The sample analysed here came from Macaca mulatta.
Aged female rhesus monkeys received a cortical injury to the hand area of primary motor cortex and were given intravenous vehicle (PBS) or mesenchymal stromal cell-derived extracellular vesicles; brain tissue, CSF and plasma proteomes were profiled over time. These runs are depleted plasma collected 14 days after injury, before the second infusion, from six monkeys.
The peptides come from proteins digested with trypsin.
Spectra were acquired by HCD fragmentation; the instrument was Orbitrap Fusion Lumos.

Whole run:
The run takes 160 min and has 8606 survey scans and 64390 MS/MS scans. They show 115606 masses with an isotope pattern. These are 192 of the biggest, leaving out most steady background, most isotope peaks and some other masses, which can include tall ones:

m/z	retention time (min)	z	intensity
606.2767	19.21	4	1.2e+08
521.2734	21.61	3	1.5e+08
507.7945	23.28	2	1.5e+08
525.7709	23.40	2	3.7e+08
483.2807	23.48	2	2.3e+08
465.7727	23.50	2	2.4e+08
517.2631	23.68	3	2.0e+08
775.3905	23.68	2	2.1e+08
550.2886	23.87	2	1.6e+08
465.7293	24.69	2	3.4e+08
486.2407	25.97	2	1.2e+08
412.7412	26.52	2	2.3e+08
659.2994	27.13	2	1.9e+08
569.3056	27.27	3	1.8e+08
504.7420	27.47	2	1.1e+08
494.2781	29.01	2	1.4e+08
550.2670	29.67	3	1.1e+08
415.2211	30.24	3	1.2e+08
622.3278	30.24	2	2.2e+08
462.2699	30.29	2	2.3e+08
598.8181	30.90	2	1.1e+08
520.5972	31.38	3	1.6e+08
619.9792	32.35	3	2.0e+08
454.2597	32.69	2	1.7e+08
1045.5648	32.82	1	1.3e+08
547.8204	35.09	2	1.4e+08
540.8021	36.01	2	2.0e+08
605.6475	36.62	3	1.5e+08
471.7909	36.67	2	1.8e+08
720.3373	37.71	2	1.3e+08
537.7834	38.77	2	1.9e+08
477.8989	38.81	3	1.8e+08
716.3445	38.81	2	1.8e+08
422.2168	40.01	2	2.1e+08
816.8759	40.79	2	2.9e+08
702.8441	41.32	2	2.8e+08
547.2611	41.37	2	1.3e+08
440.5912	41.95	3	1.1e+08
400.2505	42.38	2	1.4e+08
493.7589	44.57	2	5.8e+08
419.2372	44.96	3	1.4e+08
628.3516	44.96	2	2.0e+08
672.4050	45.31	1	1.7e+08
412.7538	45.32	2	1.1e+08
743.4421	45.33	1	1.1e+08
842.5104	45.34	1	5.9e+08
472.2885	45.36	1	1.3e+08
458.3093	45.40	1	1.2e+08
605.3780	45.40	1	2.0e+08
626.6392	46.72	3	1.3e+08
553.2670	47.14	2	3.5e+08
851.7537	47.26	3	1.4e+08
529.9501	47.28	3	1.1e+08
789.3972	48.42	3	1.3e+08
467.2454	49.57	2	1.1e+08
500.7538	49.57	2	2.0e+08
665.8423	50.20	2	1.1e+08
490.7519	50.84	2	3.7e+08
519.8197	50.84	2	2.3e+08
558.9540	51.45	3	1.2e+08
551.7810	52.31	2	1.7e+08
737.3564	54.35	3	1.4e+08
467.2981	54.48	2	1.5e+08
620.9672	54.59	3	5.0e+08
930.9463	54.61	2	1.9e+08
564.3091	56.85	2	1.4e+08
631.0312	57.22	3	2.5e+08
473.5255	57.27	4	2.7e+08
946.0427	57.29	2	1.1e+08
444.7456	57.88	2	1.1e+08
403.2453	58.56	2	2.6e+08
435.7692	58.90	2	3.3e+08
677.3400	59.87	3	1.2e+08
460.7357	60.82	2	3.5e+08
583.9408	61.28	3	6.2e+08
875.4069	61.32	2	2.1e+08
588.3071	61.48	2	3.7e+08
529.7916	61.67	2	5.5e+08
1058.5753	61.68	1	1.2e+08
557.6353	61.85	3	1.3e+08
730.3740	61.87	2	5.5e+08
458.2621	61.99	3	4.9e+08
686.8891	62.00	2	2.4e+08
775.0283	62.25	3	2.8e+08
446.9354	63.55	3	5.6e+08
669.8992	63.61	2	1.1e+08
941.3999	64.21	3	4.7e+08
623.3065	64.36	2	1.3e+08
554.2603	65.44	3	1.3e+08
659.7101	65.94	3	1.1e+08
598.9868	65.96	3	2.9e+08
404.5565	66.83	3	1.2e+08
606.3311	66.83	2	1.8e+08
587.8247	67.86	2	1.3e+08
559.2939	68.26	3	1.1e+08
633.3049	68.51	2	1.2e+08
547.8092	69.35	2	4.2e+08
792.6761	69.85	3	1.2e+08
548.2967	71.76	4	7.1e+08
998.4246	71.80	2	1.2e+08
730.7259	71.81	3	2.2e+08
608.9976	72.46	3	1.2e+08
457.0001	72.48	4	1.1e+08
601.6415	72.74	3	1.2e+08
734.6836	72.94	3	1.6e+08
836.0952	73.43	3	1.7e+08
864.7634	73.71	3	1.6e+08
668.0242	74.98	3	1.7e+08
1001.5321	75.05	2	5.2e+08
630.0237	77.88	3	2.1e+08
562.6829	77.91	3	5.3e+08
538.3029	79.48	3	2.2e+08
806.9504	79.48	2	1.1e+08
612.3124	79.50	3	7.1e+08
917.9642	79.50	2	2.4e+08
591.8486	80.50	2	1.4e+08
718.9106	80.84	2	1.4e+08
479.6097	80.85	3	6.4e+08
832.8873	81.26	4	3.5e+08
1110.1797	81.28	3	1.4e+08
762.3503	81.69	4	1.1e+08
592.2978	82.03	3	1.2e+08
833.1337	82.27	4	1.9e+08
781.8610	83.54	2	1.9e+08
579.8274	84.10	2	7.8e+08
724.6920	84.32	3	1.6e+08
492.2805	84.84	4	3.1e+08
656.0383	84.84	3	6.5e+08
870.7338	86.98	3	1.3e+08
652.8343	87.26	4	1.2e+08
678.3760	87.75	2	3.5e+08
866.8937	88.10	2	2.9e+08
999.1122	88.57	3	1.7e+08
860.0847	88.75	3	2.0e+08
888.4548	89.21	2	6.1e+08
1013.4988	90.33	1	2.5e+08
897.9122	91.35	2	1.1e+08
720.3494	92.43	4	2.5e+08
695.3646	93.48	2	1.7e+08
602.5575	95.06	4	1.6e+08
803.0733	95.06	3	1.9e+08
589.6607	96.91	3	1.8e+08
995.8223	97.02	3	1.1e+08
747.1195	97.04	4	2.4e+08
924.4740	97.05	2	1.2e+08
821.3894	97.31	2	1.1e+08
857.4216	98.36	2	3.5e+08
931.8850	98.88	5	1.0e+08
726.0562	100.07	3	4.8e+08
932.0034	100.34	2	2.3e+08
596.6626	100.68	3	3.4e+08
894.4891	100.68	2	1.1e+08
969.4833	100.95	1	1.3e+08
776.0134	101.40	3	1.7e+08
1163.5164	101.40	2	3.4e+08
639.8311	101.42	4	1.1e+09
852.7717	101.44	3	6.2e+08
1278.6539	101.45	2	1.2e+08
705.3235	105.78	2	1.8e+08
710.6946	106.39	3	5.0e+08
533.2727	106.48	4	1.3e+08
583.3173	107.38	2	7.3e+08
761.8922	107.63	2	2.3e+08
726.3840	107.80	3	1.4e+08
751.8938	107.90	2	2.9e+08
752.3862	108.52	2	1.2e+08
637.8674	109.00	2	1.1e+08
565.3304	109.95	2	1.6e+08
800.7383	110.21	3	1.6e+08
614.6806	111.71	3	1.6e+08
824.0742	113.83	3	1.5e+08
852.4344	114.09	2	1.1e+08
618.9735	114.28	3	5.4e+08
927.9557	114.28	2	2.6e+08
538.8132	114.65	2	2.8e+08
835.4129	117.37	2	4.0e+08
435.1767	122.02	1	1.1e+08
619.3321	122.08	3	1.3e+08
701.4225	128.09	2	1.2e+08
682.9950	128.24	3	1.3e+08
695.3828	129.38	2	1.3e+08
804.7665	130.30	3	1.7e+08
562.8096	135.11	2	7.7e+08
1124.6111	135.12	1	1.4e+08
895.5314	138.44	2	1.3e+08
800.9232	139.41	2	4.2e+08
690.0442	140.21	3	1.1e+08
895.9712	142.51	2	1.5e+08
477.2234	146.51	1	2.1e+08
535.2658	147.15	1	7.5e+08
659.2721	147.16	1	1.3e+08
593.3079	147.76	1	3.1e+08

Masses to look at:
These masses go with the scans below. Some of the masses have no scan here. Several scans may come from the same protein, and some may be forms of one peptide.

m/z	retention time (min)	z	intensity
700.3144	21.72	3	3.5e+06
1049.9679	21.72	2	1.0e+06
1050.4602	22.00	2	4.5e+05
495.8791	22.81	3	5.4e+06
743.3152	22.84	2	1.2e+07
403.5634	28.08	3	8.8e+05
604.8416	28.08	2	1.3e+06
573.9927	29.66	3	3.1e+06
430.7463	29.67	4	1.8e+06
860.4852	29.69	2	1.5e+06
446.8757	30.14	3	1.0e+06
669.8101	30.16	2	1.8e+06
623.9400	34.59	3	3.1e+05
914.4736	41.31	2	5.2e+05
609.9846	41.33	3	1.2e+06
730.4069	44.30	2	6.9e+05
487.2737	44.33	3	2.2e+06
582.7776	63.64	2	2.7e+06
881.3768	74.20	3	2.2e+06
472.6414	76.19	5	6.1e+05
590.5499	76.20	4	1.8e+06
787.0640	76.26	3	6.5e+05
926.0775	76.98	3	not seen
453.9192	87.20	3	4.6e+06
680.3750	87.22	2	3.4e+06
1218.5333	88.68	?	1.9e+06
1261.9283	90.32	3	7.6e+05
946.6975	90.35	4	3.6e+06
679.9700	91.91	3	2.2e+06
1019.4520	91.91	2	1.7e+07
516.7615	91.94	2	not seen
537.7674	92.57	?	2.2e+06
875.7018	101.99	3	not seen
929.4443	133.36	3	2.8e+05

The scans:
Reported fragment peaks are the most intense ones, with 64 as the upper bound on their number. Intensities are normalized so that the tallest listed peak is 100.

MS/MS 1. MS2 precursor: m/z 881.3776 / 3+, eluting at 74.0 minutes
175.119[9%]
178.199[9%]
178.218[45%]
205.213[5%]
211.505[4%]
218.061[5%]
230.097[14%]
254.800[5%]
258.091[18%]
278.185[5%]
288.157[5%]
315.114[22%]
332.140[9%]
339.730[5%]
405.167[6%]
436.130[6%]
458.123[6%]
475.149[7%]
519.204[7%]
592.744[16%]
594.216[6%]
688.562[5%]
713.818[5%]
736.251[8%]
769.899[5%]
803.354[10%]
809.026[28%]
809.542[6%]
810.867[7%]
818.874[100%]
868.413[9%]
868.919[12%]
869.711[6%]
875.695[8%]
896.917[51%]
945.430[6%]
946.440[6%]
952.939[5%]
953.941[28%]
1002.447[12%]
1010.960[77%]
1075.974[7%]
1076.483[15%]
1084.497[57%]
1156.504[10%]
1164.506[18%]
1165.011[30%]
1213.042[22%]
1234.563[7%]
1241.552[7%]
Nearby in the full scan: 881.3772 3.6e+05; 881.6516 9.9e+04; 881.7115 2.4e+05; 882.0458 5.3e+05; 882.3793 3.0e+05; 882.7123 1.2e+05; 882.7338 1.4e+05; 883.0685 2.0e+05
Potential peptides:
* C[Carbamidomethyl]GPC[Carbamidomethyl]FNNGVPILEGTSC[Carbamidomethyl]RC[Carbamidomethyl]QC[Carbamidomethyl]R [0.99]
Protein: MACPF domain-containing protein (EGK_00816, G7MH96)
What each peak is:
y1 175.119
b2 218.061
internal PC[Carbamidomethyl]-CO 230.097
internal PC[Carbamidomethyl] 258.091
b3 315.114
b4 475.149
internal PC[Carbamidomethyl]FN 519.204
y9²⁺ 592.744
b6 736.251
y20³⁺ 809.026
y13²⁺ 818.874
y14²⁺ 868.413
y14²⁺ 13C 868.919
p-NH3³⁺ 875.695
y15²⁺ 896.917
y16-NH3²⁺ 945.430
y16²⁺ 953.941
y17-NH3²⁺ 1002.447
y17²⁺ 1010.960
y18-NH3²⁺ 1075.974
y18-NH3²⁺ 13C 1076.483
y18²⁺ 1084.497
y19²⁺ 1164.506
y19²⁺ 13C 1165.011
y20²⁺ 1213.042
y21²⁺ 1241.552

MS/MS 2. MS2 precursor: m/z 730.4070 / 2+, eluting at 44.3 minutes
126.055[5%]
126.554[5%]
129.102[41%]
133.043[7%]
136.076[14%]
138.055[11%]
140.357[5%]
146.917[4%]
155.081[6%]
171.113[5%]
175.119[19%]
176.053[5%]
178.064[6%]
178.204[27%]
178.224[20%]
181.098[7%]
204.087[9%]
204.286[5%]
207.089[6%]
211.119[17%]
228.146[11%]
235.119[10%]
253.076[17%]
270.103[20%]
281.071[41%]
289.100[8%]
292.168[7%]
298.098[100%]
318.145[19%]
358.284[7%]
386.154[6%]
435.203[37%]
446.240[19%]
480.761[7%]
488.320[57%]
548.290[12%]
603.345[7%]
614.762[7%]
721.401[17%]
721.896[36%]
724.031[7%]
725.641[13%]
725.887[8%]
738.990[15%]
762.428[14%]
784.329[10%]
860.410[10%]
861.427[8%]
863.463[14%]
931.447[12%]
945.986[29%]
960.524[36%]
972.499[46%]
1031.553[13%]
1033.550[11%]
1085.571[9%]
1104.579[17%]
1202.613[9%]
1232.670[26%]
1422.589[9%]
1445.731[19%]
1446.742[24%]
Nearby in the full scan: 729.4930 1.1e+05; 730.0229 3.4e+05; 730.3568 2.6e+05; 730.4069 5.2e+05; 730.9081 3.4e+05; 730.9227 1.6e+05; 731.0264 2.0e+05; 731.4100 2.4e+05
Potential peptides:
* ARKAMAVEDIISR [0.99]
Protein: MACPF domain-containing protein (EGK_00816, G7MH96)
What each peak is:
y1 175.119
b2-NH3 211.119
b2 228.146
y4 488.320
y5 603.345
p-H2O²⁺ 721.401
p-NH3²⁺ 721.896
b9 972.499
y9 1033.550
b10 1085.571
y10 1104.579
y11 1232.670

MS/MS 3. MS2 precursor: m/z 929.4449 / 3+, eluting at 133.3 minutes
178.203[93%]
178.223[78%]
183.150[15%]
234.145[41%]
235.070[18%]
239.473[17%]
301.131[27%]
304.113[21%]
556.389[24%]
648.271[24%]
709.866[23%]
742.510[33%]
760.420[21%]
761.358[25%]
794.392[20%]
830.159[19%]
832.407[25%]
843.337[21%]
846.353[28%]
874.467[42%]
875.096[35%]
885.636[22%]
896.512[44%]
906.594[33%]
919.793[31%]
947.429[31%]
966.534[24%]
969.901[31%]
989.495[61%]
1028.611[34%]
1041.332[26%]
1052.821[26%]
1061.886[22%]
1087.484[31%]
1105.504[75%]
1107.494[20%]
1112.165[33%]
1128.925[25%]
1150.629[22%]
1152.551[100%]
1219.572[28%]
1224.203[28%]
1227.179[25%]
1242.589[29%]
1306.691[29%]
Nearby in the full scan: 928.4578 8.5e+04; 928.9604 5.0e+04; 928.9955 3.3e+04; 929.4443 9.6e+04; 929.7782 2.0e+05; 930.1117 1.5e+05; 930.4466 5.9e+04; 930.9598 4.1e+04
Potential peptides:
* YHFEALADTGISSELYDNANDLLSK [0.90]
Protein: MACPF domain-containing protein (EGK_00816, G7MH96)
What each peak is:
y2 234.145
b2 301.131
internal SSE 304.113
b5 648.271
y7 760.420
b6 761.358
b7 832.407
y8 874.467
y24³⁺ 875.096
b8 947.429
y9 989.495
b10-H2O 1087.484
b10 1105.504
y10 1152.551

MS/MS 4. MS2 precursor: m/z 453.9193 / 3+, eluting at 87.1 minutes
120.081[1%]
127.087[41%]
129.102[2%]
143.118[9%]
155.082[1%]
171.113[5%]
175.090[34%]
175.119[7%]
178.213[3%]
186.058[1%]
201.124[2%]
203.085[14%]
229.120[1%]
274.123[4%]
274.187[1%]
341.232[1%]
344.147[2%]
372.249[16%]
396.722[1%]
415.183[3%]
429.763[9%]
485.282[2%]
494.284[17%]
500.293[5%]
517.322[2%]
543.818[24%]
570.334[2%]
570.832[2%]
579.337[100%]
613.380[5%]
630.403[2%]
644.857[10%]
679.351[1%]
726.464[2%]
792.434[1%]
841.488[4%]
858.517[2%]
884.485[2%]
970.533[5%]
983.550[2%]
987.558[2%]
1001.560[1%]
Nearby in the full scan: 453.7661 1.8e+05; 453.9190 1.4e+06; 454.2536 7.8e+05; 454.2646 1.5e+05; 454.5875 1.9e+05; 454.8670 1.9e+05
Potential peptides:
* AMAVEDIISRVR [0.99]
Protein: MACPF domain-containing protein (EGK_00816, G7MH96)
What each peak is:
internal AV-CO 143.118
internal AV 171.113
a2 175.090
y1 175.119
internal IS 201.124
b2 203.085
internal VE 229.120
b3 274.123
y2 274.187
internal VED 344.147
y6²⁺ 372.249
internal AVED 415.183
y7²⁺ 429.763
y8-H2O²⁺ 485.282
y8²⁺ 494.284
y4-NH3 500.293
y4 517.322
y9²⁺ 543.818
y10-H2O²⁺ 570.334
y10-H2O²⁺ 13C 570.832
y10²⁺ 579.337
y5-NH3 613.380
y5 630.403
y11²⁺ 644.857
y6-NH3 726.464
y7-NH3 841.488
y7 858.517
y8-NH3 970.533
y8 987.558

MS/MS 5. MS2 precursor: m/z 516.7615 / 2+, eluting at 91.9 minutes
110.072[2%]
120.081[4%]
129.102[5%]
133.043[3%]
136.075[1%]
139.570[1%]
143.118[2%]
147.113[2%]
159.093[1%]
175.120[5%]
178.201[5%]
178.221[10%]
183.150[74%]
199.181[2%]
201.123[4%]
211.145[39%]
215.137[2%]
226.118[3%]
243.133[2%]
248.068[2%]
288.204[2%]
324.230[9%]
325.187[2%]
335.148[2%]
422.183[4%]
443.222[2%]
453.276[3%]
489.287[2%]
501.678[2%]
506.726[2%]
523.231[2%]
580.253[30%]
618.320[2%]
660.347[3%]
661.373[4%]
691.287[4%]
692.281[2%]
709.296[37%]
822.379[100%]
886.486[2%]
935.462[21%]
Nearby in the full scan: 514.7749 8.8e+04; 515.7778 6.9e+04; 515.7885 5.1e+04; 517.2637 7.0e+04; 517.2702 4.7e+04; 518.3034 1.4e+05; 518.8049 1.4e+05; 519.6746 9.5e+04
Potential peptides:
* PILEGTSC[Carbamidomethyl]R [0.99]
Protein: MACPF domain-containing protein (EGK_00816, G7MH96)
What each peak is:
imm(C(cam)) 133.043
y1 175.120
a2 183.150
b2 211.145
internal LE 243.133
b3 324.230
y2 335.148
y3 422.183
b4 453.276
y4 523.231
y5 580.253
y6-H2O 691.287
y6 709.296
y7 822.379
y8 935.462

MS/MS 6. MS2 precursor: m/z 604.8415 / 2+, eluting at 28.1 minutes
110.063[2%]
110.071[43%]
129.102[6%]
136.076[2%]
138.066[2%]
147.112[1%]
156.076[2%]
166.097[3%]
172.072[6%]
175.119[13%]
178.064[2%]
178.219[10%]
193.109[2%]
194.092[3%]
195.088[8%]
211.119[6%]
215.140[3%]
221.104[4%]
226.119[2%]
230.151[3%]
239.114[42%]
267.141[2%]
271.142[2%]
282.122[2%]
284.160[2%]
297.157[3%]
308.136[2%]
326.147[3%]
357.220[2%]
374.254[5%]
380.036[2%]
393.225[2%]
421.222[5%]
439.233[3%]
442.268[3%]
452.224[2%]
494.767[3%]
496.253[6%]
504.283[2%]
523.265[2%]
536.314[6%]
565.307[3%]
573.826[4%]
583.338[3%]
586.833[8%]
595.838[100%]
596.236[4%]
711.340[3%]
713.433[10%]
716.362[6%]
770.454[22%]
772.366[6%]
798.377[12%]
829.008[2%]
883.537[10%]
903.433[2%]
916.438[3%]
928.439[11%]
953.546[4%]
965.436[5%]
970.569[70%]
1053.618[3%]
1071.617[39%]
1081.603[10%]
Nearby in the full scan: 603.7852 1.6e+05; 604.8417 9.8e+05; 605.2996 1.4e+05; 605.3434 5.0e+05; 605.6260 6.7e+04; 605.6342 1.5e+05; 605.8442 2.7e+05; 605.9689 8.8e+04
Potential peptides:
* HTSLGPLEAKR [0.99]
Protein: MACPF domain-containing protein (EGK_00816, G7MH96)
What each peak is:
imm(H) 110.071
y1 175.119
a2 211.119
b2-H2O 221.104
b2 239.114
b6²⁺ 297.157
b3-H2O 308.136
b3 326.147
y6²⁺ 357.220
y3 374.254
b4-H2O 421.222
b4 439.233
internal LEAK 442.268
b5 496.253
y10²⁺ 536.314
p-H2O²⁺ 595.838
y6 713.433
y7 770.454
y8 883.537
y9-NH3 953.546
y9 970.569
y10 1071.617
Likely also present: TSSHSKQFISSTAYNR [z=3] - y3 452.224, y4 523.265, y6 711.340, y7 798.377, b8 903.433

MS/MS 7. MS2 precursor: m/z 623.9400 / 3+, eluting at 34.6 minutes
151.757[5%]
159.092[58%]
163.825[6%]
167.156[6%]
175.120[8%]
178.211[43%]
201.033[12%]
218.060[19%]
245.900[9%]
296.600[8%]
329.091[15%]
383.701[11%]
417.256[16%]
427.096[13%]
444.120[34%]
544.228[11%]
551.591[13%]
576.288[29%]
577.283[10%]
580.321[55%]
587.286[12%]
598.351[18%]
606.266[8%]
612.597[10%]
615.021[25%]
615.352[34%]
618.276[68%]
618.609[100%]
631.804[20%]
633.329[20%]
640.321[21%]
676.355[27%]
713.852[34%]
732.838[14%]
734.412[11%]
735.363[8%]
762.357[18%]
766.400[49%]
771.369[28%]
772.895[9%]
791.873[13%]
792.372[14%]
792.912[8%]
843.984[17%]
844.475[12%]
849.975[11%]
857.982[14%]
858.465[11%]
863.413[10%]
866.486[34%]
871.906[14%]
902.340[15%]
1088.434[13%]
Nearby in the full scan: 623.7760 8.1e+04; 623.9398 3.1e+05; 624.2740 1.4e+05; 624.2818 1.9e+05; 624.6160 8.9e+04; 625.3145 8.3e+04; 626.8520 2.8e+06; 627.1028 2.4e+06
Potential peptides:
* C[Pyro-carbamidomethyl]GQDFQC[Carbamidomethyl]KETGRC[Carbamidomethyl]LK [0.40]
Protein: MACPF domain-containing protein (EGK_00816, G7MH96), if the peptide is right
What each peak is:
b2 201.033
b3 329.091
b4-NH3 427.096
b4 444.120
y9²⁺ 576.288
p-NH3³⁺ 618.276
p-NH3³⁺ 13C 618.609
y10-NH3²⁺ 631.804
y10²⁺ 640.321
y11²⁺ 713.852
y6 734.412
y12-H2O²⁺ 762.357
y12²⁺ 771.369

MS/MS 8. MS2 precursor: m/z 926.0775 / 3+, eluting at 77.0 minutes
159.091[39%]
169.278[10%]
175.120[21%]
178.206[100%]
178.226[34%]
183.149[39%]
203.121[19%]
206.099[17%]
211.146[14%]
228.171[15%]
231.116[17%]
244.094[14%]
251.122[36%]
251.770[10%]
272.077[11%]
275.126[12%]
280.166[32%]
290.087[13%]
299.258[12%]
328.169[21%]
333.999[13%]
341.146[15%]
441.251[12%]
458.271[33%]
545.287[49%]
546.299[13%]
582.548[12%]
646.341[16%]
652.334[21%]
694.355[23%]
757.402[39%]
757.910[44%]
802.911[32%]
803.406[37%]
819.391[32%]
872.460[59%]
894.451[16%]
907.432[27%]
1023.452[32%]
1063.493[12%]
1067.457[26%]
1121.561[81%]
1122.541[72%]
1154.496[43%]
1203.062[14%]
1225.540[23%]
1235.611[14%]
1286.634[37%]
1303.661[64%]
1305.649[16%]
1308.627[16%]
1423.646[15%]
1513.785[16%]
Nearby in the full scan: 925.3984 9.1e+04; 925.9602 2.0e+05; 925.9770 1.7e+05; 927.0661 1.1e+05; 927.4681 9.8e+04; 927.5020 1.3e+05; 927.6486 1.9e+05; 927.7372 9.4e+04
Potential peptides:
* KFGGTIC[Carbamidomethyl]SGDVWDQASC[Carbamidomethyl]SSSTPC[Carbamidomethyl]IR [0.90]
Protein: MACPF domain-containing protein (EGK_00816, G7MH96)
What each peak is:
imm(W) 159.091
y1 175.120
y4 545.287
y5 646.341
y8 907.432
b10 1023.452
y9 1067.457
b11 1122.541
y10 1154.496
y11 1225.540
b12 1308.627
b13 1423.646

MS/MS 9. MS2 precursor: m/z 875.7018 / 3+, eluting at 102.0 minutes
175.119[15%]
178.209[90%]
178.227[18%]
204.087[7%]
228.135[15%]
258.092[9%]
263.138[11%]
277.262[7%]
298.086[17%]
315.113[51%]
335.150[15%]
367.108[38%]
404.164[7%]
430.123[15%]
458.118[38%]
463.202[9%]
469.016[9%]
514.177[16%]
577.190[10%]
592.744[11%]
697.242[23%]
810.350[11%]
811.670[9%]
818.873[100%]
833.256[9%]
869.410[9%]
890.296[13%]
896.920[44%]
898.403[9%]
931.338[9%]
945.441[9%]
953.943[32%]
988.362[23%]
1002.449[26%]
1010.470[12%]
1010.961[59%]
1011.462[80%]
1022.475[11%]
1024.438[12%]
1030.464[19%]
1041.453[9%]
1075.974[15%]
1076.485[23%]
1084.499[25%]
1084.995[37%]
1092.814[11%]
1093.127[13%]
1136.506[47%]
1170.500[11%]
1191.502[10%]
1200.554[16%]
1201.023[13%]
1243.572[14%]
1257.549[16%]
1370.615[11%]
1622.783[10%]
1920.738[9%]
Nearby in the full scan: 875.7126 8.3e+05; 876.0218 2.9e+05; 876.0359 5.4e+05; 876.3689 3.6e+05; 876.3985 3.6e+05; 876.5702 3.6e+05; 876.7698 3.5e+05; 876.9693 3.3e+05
Potential peptides: unassigned

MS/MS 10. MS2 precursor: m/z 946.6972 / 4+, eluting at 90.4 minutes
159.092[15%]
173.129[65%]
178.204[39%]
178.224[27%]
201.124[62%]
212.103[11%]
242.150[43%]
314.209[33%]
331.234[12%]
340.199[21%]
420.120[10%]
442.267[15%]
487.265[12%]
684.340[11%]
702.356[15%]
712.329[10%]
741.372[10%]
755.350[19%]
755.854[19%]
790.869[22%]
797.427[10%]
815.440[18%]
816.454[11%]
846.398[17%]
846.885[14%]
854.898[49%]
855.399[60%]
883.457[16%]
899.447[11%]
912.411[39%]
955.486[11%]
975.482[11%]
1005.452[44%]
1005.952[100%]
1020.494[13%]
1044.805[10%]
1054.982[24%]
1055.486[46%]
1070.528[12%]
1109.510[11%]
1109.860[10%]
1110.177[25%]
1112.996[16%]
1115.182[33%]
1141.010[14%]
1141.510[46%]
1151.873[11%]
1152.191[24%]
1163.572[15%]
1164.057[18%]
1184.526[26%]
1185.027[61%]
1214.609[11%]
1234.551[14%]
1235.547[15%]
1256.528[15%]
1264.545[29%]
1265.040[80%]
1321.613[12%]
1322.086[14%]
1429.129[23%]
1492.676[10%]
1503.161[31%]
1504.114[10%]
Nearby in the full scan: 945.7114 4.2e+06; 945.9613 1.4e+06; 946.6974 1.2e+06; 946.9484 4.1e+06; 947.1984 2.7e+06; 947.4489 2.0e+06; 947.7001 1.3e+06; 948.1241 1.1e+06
Potential peptides:
* SLLQPNKFGGTIC[Carbamidomethyl]SGDVWDQASC[Carbamidomethyl]SSSTPC[Carbamidomethyl]IRQAR [0.90]
Protein: MACPF domain-containing protein (EGK_00816, G7MH96)
What each peak is:
imm(W) 159.092
a2 173.129
b2 201.124
b3 314.209
internal PNK 340.199
internal C[Carbamidomethyl]SGD 420.120
b4 442.267
internal PNKF 487.265
y13²⁺ 755.350
y13²⁺ 13C 755.854
y14²⁺ 790.869
y15²⁺ 854.898
y15²⁺ 13C 855.399
y7-NH3 883.457
y16²⁺ 912.411
y17²⁺ 1005.452
y17²⁺ 13C 1005.952
y18²⁺ 1054.982
y18²⁺ 13C 1055.486
y20²⁺ 1141.010
y21²⁺ 1184.526
y21²⁺ 13C 1185.027
y22²⁺ 1264.545
y22²⁺ 13C 1265.040
y13-NH3 1492.676

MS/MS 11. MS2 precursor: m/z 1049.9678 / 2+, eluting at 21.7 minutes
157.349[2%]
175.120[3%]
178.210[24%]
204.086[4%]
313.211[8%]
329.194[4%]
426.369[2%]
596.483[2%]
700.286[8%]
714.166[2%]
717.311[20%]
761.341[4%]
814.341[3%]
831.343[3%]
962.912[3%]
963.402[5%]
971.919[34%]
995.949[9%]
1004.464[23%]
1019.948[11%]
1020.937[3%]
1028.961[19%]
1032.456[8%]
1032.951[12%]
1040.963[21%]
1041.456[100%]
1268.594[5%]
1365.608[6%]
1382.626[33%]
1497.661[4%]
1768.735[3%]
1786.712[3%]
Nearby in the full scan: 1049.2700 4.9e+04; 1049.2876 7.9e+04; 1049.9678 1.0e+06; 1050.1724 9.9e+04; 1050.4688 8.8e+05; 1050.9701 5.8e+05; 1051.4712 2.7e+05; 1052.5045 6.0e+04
Potential peptides:
* RREC[Carbamidomethyl]DNPAPQNGGASC[Carbamidomethyl]PGR [0.90]
Protein: MACPF domain-containing protein (EGK_00816, G7MH96)
What each peak is:
y1 175.120
b2 313.211
y3 329.194
b5-NH3 700.286
b5 717.311
y8 761.341
b18²⁺ 962.912
y18-NH3²⁺ 963.402
y18²⁺ 971.919
p-H2O²⁺ 1040.963
p-NH3²⁺ 1041.456
y13 1268.594
y14-NH3 1365.608
y14 1382.626
y15 1497.661
y17-H2O 1768.735
y17 1786.712

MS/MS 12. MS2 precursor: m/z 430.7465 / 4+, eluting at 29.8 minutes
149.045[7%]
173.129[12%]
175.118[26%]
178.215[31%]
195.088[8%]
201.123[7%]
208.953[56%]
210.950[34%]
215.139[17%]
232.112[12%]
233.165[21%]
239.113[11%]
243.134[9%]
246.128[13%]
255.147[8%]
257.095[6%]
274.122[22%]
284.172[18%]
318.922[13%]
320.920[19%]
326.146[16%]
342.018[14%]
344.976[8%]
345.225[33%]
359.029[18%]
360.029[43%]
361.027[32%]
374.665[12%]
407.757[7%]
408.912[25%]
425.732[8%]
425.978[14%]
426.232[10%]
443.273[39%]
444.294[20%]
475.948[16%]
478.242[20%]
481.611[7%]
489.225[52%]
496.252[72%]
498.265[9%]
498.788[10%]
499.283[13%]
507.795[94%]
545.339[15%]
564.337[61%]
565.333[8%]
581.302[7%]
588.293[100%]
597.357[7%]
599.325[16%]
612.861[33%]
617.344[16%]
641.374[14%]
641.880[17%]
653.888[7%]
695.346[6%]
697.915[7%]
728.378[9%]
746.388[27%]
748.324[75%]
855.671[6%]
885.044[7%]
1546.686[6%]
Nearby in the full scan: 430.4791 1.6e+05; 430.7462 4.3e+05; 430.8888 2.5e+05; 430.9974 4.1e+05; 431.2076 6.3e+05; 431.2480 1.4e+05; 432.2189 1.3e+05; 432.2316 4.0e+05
Compared with scan 6, this peptide measures about 511.29 Da heavier. Recurring here: scan 6's b2, b3, b5 and y1. Shifted by that mass, divided by the ion's charge: that scan's y6²⁺ to 612.861 (y10²⁺ here).
Potential peptides:
* HTSLGPLEAKRQNLR [0.99]
Protein: MACPF domain-containing protein (EGK_00816, G7MH96)
What each peak is:
y1 175.118
b2 239.113
b3 326.146
y6²⁺ 407.757
y10³⁺ 408.912
y7²⁺ 443.273
b5-H2O 478.242
b5 496.252
y8-H2O²⁺ 498.788
y8-NH3²⁺ 499.283
y8²⁺ 507.795
y9²⁺ 564.337
y10²⁺ 612.861
y11²⁺ 641.374
y11²⁺ 13C 641.880
y12²⁺ 697.915

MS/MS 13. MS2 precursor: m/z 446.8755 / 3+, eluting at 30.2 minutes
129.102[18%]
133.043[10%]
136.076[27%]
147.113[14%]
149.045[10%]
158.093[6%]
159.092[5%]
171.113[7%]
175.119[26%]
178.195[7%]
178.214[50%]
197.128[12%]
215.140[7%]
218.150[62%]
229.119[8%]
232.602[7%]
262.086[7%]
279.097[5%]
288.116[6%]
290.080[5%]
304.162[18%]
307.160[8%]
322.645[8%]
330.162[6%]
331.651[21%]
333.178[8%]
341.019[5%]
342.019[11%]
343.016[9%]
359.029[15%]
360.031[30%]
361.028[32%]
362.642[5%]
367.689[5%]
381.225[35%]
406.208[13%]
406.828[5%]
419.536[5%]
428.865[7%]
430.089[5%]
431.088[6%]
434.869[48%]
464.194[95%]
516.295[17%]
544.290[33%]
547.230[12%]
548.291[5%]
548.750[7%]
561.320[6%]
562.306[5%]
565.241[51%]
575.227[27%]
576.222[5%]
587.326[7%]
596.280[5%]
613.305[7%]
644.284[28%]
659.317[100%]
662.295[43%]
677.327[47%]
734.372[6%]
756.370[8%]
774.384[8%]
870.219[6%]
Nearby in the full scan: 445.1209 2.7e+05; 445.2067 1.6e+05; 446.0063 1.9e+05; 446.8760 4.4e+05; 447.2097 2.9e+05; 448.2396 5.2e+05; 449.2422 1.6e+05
Potential peptides:
* ELRYDPTC[Carbamidomethyl]ER [0.99]
Protein: MACPF domain-containing protein (EGK_00816, G7MH96)
What each peak is:
imm(C(cam)) 133.043
imm(Y) 136.076
y1-NH3 158.093
y1 175.119
a2 215.140
y3²⁺ 232.602
internal TC[Carbamidomethyl] 262.086
internal YD 279.097
internal C[Carbamidomethyl]E 290.080
y2 304.162
y5-H2O²⁺ 322.645
b5-H2O²⁺ 330.162
y5²⁺ 331.651
b3-H2O 381.225
y3 464.194
b4-H2O 544.290
y4-H2O 547.230
y8²⁺ 548.750
b4 562.306
y4 565.241
y9-H2O²⁺ 596.280
y5-H2O 644.284
b5-H2O 659.317
y5 662.295
b5 677.327
b6-H2O 756.370
b6 774.384

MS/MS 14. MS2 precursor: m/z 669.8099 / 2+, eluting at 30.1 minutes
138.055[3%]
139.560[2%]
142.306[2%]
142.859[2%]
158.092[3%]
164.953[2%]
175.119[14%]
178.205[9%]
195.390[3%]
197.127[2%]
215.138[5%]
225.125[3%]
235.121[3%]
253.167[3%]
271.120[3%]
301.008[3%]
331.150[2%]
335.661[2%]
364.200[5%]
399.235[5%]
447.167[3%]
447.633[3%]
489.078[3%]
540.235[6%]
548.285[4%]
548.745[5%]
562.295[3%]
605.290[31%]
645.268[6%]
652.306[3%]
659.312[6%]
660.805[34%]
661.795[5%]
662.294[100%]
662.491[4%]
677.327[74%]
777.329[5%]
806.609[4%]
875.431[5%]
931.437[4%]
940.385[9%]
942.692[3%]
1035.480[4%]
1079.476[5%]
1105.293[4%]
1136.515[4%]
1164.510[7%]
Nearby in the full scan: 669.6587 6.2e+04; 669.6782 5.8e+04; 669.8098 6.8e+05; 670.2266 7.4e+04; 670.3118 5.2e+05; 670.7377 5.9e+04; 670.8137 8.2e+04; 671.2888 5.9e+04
The same neutral mass as scan 13, in a different charge state and at about the same time. Recurring here: that scan's b4, b5, y1, y5 and y8²⁺.
Potential peptides:
* ELRYDPTC[Carbamidomethyl]ER [0.99]
Protein: MACPF domain-containing protein (EGK_00816, G7MH96)
What each peak is:
y1-NH3 158.092
y1 175.119
a2 215.138
b2-H2O 225.125
b3 399.235
y3-NH3 447.167
y8-NH3²⁺ 540.235
internal LRYD 548.285
y8²⁺ 548.745
b4 562.295
y9²⁺ 605.290
y5-NH3 645.268
b5-H2O 659.312
p-H2O²⁺ 660.805
y5 662.294
b5 677.327
y6 777.329
b7 875.431
y7 940.385
y8-NH3 1079.476
b9 1164.510

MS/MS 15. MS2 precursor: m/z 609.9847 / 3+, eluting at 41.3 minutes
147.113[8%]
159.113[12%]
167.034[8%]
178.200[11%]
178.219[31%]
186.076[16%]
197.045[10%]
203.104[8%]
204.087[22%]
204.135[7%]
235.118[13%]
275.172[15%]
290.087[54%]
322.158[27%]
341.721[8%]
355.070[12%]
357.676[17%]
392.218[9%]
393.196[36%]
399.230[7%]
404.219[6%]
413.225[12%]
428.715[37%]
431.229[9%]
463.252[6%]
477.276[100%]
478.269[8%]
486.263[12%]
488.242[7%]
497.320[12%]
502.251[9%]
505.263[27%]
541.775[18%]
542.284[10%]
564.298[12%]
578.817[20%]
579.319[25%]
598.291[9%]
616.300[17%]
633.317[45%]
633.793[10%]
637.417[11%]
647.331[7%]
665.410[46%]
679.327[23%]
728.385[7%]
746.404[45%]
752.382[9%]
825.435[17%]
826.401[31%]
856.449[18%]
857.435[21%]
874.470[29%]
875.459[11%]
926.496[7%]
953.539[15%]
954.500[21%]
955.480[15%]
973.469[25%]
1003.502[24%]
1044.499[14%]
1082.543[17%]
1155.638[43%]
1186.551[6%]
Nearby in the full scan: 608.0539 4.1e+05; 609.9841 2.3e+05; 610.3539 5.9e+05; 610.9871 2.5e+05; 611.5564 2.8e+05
Potential peptides:
* LGRLGPAC[Carbamidomethyl]EQIQTEGAK [0.99]
Protein: MACPF domain-containing protein (EGK_00816, G7MH96)
What each peak is:
y1 147.113
y3 275.172
y4 404.219
b8²⁺ 413.225
y5-NH3 488.242
b5 497.320
y9²⁺ 502.251
y5 505.263
b10²⁺ 541.775
y6-NH3 616.300
y6 633.317
a7 637.417
b7 665.410
y7-H2O 728.385
y7 746.404
b8 825.435
y8-H2O 856.449
y8-NH3 857.435
y8 874.470
y9 1003.502
b10 1082.543
Likely also present: HRHPDAAAFFDTASTGK [z=3] - y2 204.135, b3 431.229, y5 463.252, y6 564.298, y7 679.327, y8 826.401, y9 973.469, y10 1044.499

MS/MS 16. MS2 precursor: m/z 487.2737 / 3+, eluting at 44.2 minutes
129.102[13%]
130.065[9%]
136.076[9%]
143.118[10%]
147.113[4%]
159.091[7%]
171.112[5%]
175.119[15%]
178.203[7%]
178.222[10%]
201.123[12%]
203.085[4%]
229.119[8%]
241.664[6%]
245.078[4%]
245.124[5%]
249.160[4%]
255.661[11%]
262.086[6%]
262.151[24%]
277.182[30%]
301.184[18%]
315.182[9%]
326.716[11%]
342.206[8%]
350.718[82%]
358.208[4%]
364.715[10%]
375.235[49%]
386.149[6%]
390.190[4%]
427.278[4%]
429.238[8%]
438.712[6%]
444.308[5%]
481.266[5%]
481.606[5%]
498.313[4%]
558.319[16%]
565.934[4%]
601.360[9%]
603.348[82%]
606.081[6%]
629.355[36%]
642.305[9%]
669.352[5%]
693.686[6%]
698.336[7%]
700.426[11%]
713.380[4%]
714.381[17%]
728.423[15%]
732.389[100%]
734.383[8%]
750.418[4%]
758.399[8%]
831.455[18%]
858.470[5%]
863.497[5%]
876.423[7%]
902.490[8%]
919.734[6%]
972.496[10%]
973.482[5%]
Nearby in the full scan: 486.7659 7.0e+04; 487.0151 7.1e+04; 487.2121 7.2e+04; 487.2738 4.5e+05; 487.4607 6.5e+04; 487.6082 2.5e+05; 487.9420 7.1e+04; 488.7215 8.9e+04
The same neutral mass as scan 2, in a different charge state and at about the same time. Shared peaks include scan 2's b9, y1 and y5.
Potential peptides:
* ARKAMAVEDIISR [0.99]
Protein: MACPF domain-containing protein (EGK_00816, G7MH96)
What each peak is:
internal AV-CO 143.118
internal AV 171.112
y1 175.119
internal IS 201.123
internal AM 203.085
internal VE 229.119
internal ED 245.078
y2-NH3 245.124
y2 262.151
b6²⁺ 315.182
y3-NH3 358.208
b7²⁺ 364.715
y3 375.235
b4 427.278
b8²⁺ 429.238
p-H2O³⁺ 481.266
b5 558.319
a6 601.360
y5 603.348
b6 629.355
a7 700.426
y6-H2O 714.381
b7 728.423
y6 732.389
y7 831.455
y8 902.490
b9 972.496

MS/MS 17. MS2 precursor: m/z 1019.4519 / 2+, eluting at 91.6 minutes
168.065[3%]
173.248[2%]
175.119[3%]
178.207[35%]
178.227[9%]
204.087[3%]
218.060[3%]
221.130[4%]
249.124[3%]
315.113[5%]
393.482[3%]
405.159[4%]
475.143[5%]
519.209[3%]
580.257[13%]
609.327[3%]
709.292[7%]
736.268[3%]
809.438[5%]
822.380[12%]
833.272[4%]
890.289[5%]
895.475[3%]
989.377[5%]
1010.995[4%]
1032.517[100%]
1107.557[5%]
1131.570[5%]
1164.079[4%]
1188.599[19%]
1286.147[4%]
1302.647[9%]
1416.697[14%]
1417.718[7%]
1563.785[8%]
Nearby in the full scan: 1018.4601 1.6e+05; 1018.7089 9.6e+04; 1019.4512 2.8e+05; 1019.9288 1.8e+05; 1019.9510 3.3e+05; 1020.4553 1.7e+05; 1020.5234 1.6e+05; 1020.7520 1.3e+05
Compared with scan 1, this peptide measures about 604.22 Da lighter. The peaks in common include scan 1's b2, b3, b4 and y1.
Potential peptides:
* C[Carbamidomethyl]GPC[Carbamidomethyl]FNNGVPILEGTSC[Carbamidomethyl]R [0.99]
Protein: MACPF domain-containing protein (EGK_00816, G7MH96)
What each peak is:
y1 175.119
b2 218.060
b3 315.113
y3-NH3 405.159
b4 475.143
y5 580.257
y6 709.292
b6 736.268
y7 822.380
b7-NH3 833.272
b8-NH3 890.289
b9-NH3 989.377
y9 1032.517
y10 1131.570
y11 1188.599
y12 1302.647
y13 1416.697
y14 1563.785

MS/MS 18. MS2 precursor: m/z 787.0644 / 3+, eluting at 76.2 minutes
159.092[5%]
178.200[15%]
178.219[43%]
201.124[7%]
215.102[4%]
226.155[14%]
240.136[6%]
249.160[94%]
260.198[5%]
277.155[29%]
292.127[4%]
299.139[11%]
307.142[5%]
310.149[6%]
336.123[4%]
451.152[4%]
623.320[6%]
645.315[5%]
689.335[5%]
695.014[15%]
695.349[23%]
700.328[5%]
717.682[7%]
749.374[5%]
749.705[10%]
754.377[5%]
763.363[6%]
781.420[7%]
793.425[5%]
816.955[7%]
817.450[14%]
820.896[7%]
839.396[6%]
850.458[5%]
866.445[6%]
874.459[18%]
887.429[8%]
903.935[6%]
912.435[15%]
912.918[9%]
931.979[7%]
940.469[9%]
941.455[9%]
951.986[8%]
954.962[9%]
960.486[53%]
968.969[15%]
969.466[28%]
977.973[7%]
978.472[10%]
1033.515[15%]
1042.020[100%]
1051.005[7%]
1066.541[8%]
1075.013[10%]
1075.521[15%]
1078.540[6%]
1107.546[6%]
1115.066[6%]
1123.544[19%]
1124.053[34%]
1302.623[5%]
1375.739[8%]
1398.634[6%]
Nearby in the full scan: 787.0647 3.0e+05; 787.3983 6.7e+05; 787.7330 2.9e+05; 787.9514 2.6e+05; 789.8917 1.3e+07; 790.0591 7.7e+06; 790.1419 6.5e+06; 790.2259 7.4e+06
Potential peptides:
* LYYGDDEKYFRKPYNFLK [0.99]
Protein: MACPF domain-containing protein (EGK_00816, G7MH96)
What each peak is:
internal KP 226.155
a2 249.160
y2 260.198
b2 277.155
y16³⁺ 695.014
y16³⁺ 13C 695.349
y17³⁺ 749.374
y17³⁺ 13C 749.705
y6 781.420
y12²⁺ 816.955
y12²⁺ 13C 817.450
y13²⁺ 874.459
y14²⁺ 931.979
y15-NH3²⁺ 951.986
y15²⁺ 960.486
y16-NH3²⁺ 1033.515
y16²⁺ 1042.020
y17²⁺ 1123.544
y17²⁺ 13C 1124.053
y10 1375.739

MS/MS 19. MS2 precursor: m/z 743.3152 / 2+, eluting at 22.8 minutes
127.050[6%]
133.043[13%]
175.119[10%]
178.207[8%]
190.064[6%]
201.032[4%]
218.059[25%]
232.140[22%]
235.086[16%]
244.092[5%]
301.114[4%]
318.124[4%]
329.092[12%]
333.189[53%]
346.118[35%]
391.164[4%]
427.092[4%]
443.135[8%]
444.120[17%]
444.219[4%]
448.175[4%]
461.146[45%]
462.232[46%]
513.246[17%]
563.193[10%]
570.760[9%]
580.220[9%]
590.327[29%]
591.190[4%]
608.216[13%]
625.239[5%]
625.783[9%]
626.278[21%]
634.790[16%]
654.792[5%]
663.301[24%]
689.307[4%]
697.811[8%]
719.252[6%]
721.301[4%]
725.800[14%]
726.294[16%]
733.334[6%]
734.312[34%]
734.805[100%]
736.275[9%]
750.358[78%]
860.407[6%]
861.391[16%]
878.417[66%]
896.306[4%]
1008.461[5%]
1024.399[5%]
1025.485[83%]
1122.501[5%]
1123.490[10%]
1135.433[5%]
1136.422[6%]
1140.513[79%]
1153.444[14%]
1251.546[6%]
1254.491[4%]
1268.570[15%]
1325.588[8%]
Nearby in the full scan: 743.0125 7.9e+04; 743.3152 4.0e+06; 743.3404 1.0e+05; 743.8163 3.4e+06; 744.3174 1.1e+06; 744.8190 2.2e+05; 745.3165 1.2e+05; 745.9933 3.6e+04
Potential peptides:
* C[Carbamidomethyl]GQDFQC[Carbamidomethyl]KETGR [0.99]
Protein: MACPF domain-containing protein (EGK_00816, G7MH96)
What each peak is:
a1 133.043
y1 175.119
a2 190.064
b2 218.059
y2 232.140
internal QD 244.092
internal GQD 301.114
a3 318.124
b3-NH3 329.092
y3 333.189
b3 346.118
internal QDF 391.164
b4-H2O 443.135
b4-NH3 444.120
y4-H2O 444.219
b4 461.146
y4 462.232
y8²⁺ 513.246
y9²⁺ 570.760
a5 580.220
y5 590.327
b5-NH3 591.190
b5 608.216
y10-H2O²⁺ 625.783
y10-NH3²⁺ 626.278
y10²⁺ 634.790
y11-NH3²⁺ 654.792
y11²⁺ 663.301
b6-NH3 719.252
y6-NH3 733.334
p-H2O²⁺ 734.312
p-NH3²⁺ 734.805
b6 736.275
y6 750.358
y7-H2O 860.407
y7-NH3 861.391
y7 878.417
b7 896.306
y8-NH3 1008.461
b8 1024.399
y8 1025.485
y9-H2O 1122.501
y9-NH3 1123.490
b9-H2O 1135.433
b9-NH3 1136.422
y9 1140.513
b9 1153.444
y10-NH3 1251.546
b10 1254.491
y10 1268.570
y11 1325.588

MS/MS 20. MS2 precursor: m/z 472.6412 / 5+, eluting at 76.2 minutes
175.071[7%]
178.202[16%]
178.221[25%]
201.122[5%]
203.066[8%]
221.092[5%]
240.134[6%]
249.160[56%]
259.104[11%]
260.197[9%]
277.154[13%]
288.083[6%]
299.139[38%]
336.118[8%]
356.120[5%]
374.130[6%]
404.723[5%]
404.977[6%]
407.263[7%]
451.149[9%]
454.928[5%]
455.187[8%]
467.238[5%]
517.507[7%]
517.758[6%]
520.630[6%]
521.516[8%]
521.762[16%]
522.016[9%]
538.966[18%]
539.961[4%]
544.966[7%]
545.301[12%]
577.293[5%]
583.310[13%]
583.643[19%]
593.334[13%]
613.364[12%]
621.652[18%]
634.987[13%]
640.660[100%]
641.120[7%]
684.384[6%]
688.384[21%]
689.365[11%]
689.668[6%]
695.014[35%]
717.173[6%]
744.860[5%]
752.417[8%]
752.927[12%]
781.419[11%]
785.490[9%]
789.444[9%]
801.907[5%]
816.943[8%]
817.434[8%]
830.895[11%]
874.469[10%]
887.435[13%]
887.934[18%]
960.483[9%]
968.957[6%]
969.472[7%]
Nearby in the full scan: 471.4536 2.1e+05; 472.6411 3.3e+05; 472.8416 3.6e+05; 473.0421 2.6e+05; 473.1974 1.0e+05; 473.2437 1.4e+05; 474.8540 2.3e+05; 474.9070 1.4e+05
Same neutral mass as scan 18, in a different charge state and at about the same time. The peaks in common include that scan's b2, y2, y6, y12²⁺, y13²⁺, y15²⁺ and y16³⁺.
Potential peptides:
* LYYGDDEKYFRKPYNFLK [0.99]
Protein: MACPF domain-containing protein (EGK_00816, G7MH96)
What each peak is:
internal YG 221.092
a2 249.160
y2 260.197
b2 277.154
internal GDD 288.083
internal YGD 336.118
y3 407.263
internal YGDD 451.149
internal YFR 467.238
y12³⁺ 544.966
y12³⁺ 13C 545.301
y13³⁺ 583.310
y13³⁺ 13C 583.643
y14³⁺ 621.652
y15³⁺ 640.660
y10²⁺ 688.384
y16³⁺ 695.014
y11²⁺ 752.417
y6 781.419
y12²⁺ 816.943
y13²⁺ 874.469
y15²⁺ 960.483

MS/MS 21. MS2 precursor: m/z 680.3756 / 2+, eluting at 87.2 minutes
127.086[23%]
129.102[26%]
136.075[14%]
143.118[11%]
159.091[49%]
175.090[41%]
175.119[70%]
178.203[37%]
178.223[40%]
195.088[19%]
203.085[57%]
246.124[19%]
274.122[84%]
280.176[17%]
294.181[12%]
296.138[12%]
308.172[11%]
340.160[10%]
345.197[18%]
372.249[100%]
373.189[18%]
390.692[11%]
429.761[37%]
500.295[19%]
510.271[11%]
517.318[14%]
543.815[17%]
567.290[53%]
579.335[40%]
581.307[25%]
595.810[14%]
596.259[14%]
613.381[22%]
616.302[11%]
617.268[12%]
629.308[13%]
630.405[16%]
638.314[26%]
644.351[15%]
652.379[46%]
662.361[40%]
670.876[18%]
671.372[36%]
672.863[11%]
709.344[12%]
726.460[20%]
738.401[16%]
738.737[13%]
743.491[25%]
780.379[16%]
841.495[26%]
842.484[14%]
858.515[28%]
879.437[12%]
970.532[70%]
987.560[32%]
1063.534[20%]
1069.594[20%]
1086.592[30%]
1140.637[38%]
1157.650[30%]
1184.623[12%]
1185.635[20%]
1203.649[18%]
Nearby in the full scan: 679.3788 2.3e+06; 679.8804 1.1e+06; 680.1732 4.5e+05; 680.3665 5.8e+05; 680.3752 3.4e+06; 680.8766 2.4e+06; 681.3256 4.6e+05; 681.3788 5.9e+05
Same neutral mass as scan 4, in a different charge state and at about the same time. Recurring here: that scan's y4, y5, y6²⁺, y7, y7²⁺, y8, y9²⁺ and y10²⁺.
Potential peptides:
* AMAVEDIISRVR [0.99]
Protein: MACPF domain-containing protein (EGK_00816, G7MH96)
What each peak is:
a2 175.090
y1 175.119
b2 203.085
a3 246.124
b3 274.122
a4 345.197
y6²⁺ 372.249
b4 373.189
y7²⁺ 429.761
y4-NH3 500.295
y4 517.318
y9²⁺ 543.815
y10²⁺ 579.335
y5-NH3 613.381
b6 617.268
y5 630.405
p-H2O²⁺ 671.372
y6-NH3 726.460
y6 743.491
y7-NH3 841.495
y7 858.515
y8-NH3 970.532
y8 987.560
y9-NH3 1069.594
y10-NH3 1140.637
y10 1157.650
b11 1185.635

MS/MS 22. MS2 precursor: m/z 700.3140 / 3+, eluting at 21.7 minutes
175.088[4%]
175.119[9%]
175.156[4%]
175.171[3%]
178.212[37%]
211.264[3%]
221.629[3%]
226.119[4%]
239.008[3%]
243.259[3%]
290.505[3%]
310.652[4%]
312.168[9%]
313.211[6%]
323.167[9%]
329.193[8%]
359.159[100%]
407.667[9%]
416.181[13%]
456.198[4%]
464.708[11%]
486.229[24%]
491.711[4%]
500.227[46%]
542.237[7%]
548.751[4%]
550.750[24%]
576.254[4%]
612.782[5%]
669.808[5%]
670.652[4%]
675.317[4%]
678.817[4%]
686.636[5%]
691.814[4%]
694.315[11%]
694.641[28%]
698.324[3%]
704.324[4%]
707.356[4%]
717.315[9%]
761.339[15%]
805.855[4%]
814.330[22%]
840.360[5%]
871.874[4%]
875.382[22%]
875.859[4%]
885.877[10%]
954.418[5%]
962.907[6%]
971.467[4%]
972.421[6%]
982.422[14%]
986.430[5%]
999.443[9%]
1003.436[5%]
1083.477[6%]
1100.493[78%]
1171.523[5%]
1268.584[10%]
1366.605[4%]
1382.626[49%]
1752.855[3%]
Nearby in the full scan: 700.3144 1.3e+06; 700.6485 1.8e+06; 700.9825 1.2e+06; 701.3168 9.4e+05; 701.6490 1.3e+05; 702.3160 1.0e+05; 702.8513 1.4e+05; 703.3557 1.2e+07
Same neutral mass as scan 11, in a different charge state and at about the same time. Shared peaks include scan 11's b2, b5, b18²⁺, y1, y3, y8, y13 and y14.
Potential peptides:
* RREC[Carbamidomethyl]DNPAPQNGGASC[Carbamidomethyl]PGR [0.99]
Protein: MACPF domain-containing protein (EGK_00816, G7MH96)
What each peak is:
y1 175.119
b3²⁺ 221.629
internal PQ 226.119
y3-NH3 312.168
b2 313.211
y3 329.193
b5²⁺ 359.159
b6-NH3²⁺ 407.667
b6²⁺ 416.181
b7-NH3²⁺ 456.198
b7²⁺ 464.708
b8-NH3²⁺ 491.711
b8²⁺ 500.227
y11-NH3²⁺ 542.237
b9²⁺ 548.751
y11²⁺ 550.750
y5 576.254
b10²⁺ 612.782
b11²⁺ 669.808
y14²⁺ 691.814
p-H2O³⁺ 694.315
p-NH3³⁺ 694.641
b12²⁺ 698.324
y7 704.324
b5 717.315
y8 761.339
b15²⁺ 805.855
b6-NH3 814.330
y9 875.382
b16²⁺ 885.877
b18²⁺ 962.907
b8-NH3 982.422
y10-NH3 986.430
b8 999.443
y10 1003.436
y11-NH3 1083.477
y11 1100.493
y12 1171.523
y13 1268.584
y14 1382.626

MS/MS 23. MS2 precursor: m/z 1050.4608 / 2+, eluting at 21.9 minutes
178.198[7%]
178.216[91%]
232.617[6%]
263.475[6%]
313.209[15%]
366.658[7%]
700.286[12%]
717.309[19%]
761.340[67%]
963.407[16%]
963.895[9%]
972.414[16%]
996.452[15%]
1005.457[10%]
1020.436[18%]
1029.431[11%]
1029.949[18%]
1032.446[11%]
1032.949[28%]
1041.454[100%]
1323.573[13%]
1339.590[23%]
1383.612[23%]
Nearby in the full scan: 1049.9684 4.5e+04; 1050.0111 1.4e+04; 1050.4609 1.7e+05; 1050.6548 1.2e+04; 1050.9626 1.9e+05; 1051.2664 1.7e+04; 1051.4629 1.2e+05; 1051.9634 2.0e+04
Relative to scan 11, this peptide measures about 0.99 Da heavier. Shared peaks include scan 11's b2, b5 and y8. Shifted by that mass, divided by the ion's charge: scan 11's b18²⁺ to 963.407, y14 to 1383.612, y18²⁺ to 972.414.
Potential peptides:
* RREC[Carbamidomethyl]DNPAPQN[Deamidated]GGASC[Carbamidomethyl]PGR [0.60]
Protein: MACPF domain-containing protein (EGK_00816, G7MH96), if the peptide is right
What each peak is:
b2 313.209
b5-NH3 700.286
b5 717.309
y8 761.340
b18²⁺ 963.407
y18-NH3²⁺ 963.895
y18²⁺ 972.414
p-H2O²⁺ 1041.454
b11 1339.590
y14 1383.612

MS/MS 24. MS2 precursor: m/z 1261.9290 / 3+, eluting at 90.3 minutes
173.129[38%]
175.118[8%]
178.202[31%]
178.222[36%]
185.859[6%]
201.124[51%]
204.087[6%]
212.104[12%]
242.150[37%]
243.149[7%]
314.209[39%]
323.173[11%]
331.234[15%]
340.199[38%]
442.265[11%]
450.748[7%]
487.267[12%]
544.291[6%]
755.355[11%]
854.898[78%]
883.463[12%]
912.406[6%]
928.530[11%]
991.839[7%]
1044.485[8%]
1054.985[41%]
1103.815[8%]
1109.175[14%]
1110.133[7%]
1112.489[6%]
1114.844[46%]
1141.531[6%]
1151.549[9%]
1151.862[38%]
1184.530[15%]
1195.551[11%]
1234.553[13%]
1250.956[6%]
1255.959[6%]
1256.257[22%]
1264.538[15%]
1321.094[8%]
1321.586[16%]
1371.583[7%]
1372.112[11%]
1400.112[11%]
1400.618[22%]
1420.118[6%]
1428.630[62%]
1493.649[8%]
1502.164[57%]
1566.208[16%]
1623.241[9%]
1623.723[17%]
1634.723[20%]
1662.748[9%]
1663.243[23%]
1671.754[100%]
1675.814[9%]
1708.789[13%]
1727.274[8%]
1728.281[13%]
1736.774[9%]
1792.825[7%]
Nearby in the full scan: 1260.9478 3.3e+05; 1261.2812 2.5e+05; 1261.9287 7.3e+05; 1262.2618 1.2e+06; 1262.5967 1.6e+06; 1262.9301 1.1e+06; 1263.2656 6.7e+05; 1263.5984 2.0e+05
Same neutral mass as scan 10, at another charge and at about the same time. Recurring here: that scan's b3, b4, y13²⁺, y15²⁺, y16²⁺, y18²⁺, y21²⁺ and y22²⁺.
Potential peptides:
* SLLQPNKFGGTIC[Carbamidomethyl]SGDVWDQASC[Carbamidomethyl]SSSTPC[Carbamidomethyl]IRQAR [0.99]
Protein: MACPF domain-containing protein (EGK_00816, G7MH96)
What each peak is:
a2 173.129
y1 175.118
b2 201.124
internal PN 212.104
internal LQ 242.150
b3 314.209
internal PNK 340.199
b4 442.265
y7²⁺ 450.748
internal PNKF 487.267
internal PNKFG 544.291
y13²⁺ 755.355
y15²⁺ 854.898
y7-NH3 883.463
y16²⁺ 912.406
b8 928.530
y18²⁺ 1054.985
y19²⁺ 1112.489
y21²⁺ 1184.530
p-NH3³⁺ 1256.257
y22²⁺ 1264.538
y23²⁺ 1321.094
y23²⁺ 13C 1321.586
y24²⁺ 1371.583
y25²⁺ 1400.112
y25²⁺ 13C 1400.618
y26-NH3²⁺ 1420.118
y26²⁺ 1428.630
y27-NH3²⁺ 1493.649
y27²⁺ 1502.164
y28²⁺ 1566.208
y29²⁺ 1623.241
y30-H2O²⁺ 1662.748
y30-NH3²⁺ 1663.243
y30²⁺ 1671.754
b16 1675.814
y15 1708.789
y31-NH3²⁺ 1727.274

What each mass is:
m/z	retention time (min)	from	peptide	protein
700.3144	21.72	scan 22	RREC[Carbamidomethyl]DNPAPQNGGASC[Carbamidomethyl]PGR	MACPF domain-containing protein (G7MH96)
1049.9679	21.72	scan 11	RREC[Carbamidomethyl]DNPAPQNGGASC[Carbamidomethyl]PGR	MACPF domain-containing protein (G7MH96)
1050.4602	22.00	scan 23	RREC[Carbamidomethyl]DNPAPQN[Deamidated]GGASC[Carbamidomethyl]PGR (uncertain)	MACPF domain-containing protein (G7MH96), if the peptide is right
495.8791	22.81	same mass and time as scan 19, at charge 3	C[Carbamidomethyl]GQDFQC[Carbamidomethyl]KETGR	MACPF domain-containing protein (G7MH96)
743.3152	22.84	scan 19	C[Carbamidomethyl]GQDFQC[Carbamidomethyl]KETGR	MACPF domain-containing protein (G7MH96)
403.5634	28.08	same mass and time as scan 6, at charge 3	HTSLGPLEAKR	MACPF domain-containing protein (G7MH96)
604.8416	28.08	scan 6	HTSLGPLEAKR	MACPF domain-containing protein (G7MH96)
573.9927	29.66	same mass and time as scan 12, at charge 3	HTSLGPLEAKRQNLR	MACPF domain-containing protein (G7MH96)
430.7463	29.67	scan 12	HTSLGPLEAKRQNLR	MACPF domain-containing protein (G7MH96)
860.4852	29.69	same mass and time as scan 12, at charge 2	HTSLGPLEAKRQNLR	MACPF domain-containing protein (G7MH96)
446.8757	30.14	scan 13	ELRYDPTC[Carbamidomethyl]ER	MACPF domain-containing protein (G7MH96)
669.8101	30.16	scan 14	ELRYDPTC[Carbamidomethyl]ER	MACPF domain-containing protein (G7MH96)
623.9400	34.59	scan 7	C[Pyro-carbamidomethyl]GQDFQC[Carbamidomethyl]KETGRC[Carbamidomethyl]LK (only a guess)	MACPF domain-containing protein (G7MH96), if the peptide is right
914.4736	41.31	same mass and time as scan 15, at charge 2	LGRLGPAC[Carbamidomethyl]EQIQTEGAK	MACPF domain-containing protein (G7MH96)
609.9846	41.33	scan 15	LGRLGPAC[Carbamidomethyl]EQIQTEGAK	MACPF domain-containing protein (G7MH96)
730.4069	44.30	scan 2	ARKAMAVEDIISR	MACPF domain-containing protein (G7MH96)
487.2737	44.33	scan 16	ARKAMAVEDIISR	MACPF domain-containing protein (G7MH96)
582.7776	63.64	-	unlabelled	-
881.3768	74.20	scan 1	C[Carbamidomethyl]GPC[Carbamidomethyl]FNNGVPILEGTSC[Carbamidomethyl]RC[Carbamidomethyl]QC[Carbamidomethyl]R	MACPF domain-containing protein (G7MH96)
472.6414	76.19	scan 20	LYYGDDEKYFRKPYNFLK	MACPF domain-containing protein (G7MH96)
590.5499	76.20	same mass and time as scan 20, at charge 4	LYYGDDEKYFRKPYNFLK	MACPF domain-containing protein (G7MH96)
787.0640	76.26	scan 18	LYYGDDEKYFRKPYNFLK	MACPF domain-containing protein (G7MH96)
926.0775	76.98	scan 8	KFGGTIC[Carbamidomethyl]SGDVWDQASC[Carbamidomethyl]SSSTPC[Carbamidomethyl]IR	MACPF domain-containing protein (G7MH96)
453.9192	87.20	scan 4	AMAVEDIISRVR	MACPF domain-containing protein (G7MH96)
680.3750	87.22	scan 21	AMAVEDIISRVR	MACPF domain-containing protein (G7MH96)
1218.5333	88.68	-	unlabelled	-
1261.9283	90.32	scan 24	SLLQPNKFGGTIC[Carbamidomethyl]SGDVWDQASC[Carbamidomethyl]SSSTPC[Carbamidomethyl]IRQAR	MACPF domain-containing protein (G7MH96)
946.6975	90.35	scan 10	SLLQPNKFGGTIC[Carbamidomethyl]SGDVWDQASC[Carbamidomethyl]SSSTPC[Carbamidomethyl]IRQAR	MACPF domain-containing protein (G7MH96)
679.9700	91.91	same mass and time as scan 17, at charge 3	C[Carbamidomethyl]GPC[Carbamidomethyl]FNNGVPILEGTSC[Carbamidomethyl]R	MACPF domain-containing protein (G7MH96)
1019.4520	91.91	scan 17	C[Carbamidomethyl]GPC[Carbamidomethyl]FNNGVPILEGTSC[Carbamidomethyl]R	MACPF domain-containing protein (G7MH96)
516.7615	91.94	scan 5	PILEGTSC[Carbamidomethyl]R	MACPF domain-containing protein (G7MH96)
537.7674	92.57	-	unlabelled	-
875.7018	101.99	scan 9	unlabelled	-
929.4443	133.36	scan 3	YHFEALADTGISSELYDNANDLLSK	MACPF domain-containing protein (G7MH96)

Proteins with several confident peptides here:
- Scans 1, 2, 3, 4, 5, 6, 8, 10, 11, 12, 13, 14, 15, 16, 17, 18, 19, 20, 21, 22 and 24: 15 peptides of MACPF domain-containing protein (EGK_00816, G7MH96). These scans cover residues 62-107, 187-239, 410-424, 470-484, 499-537 and 559-577 of its 584 residues. Scans 7 and 23 may belong here too.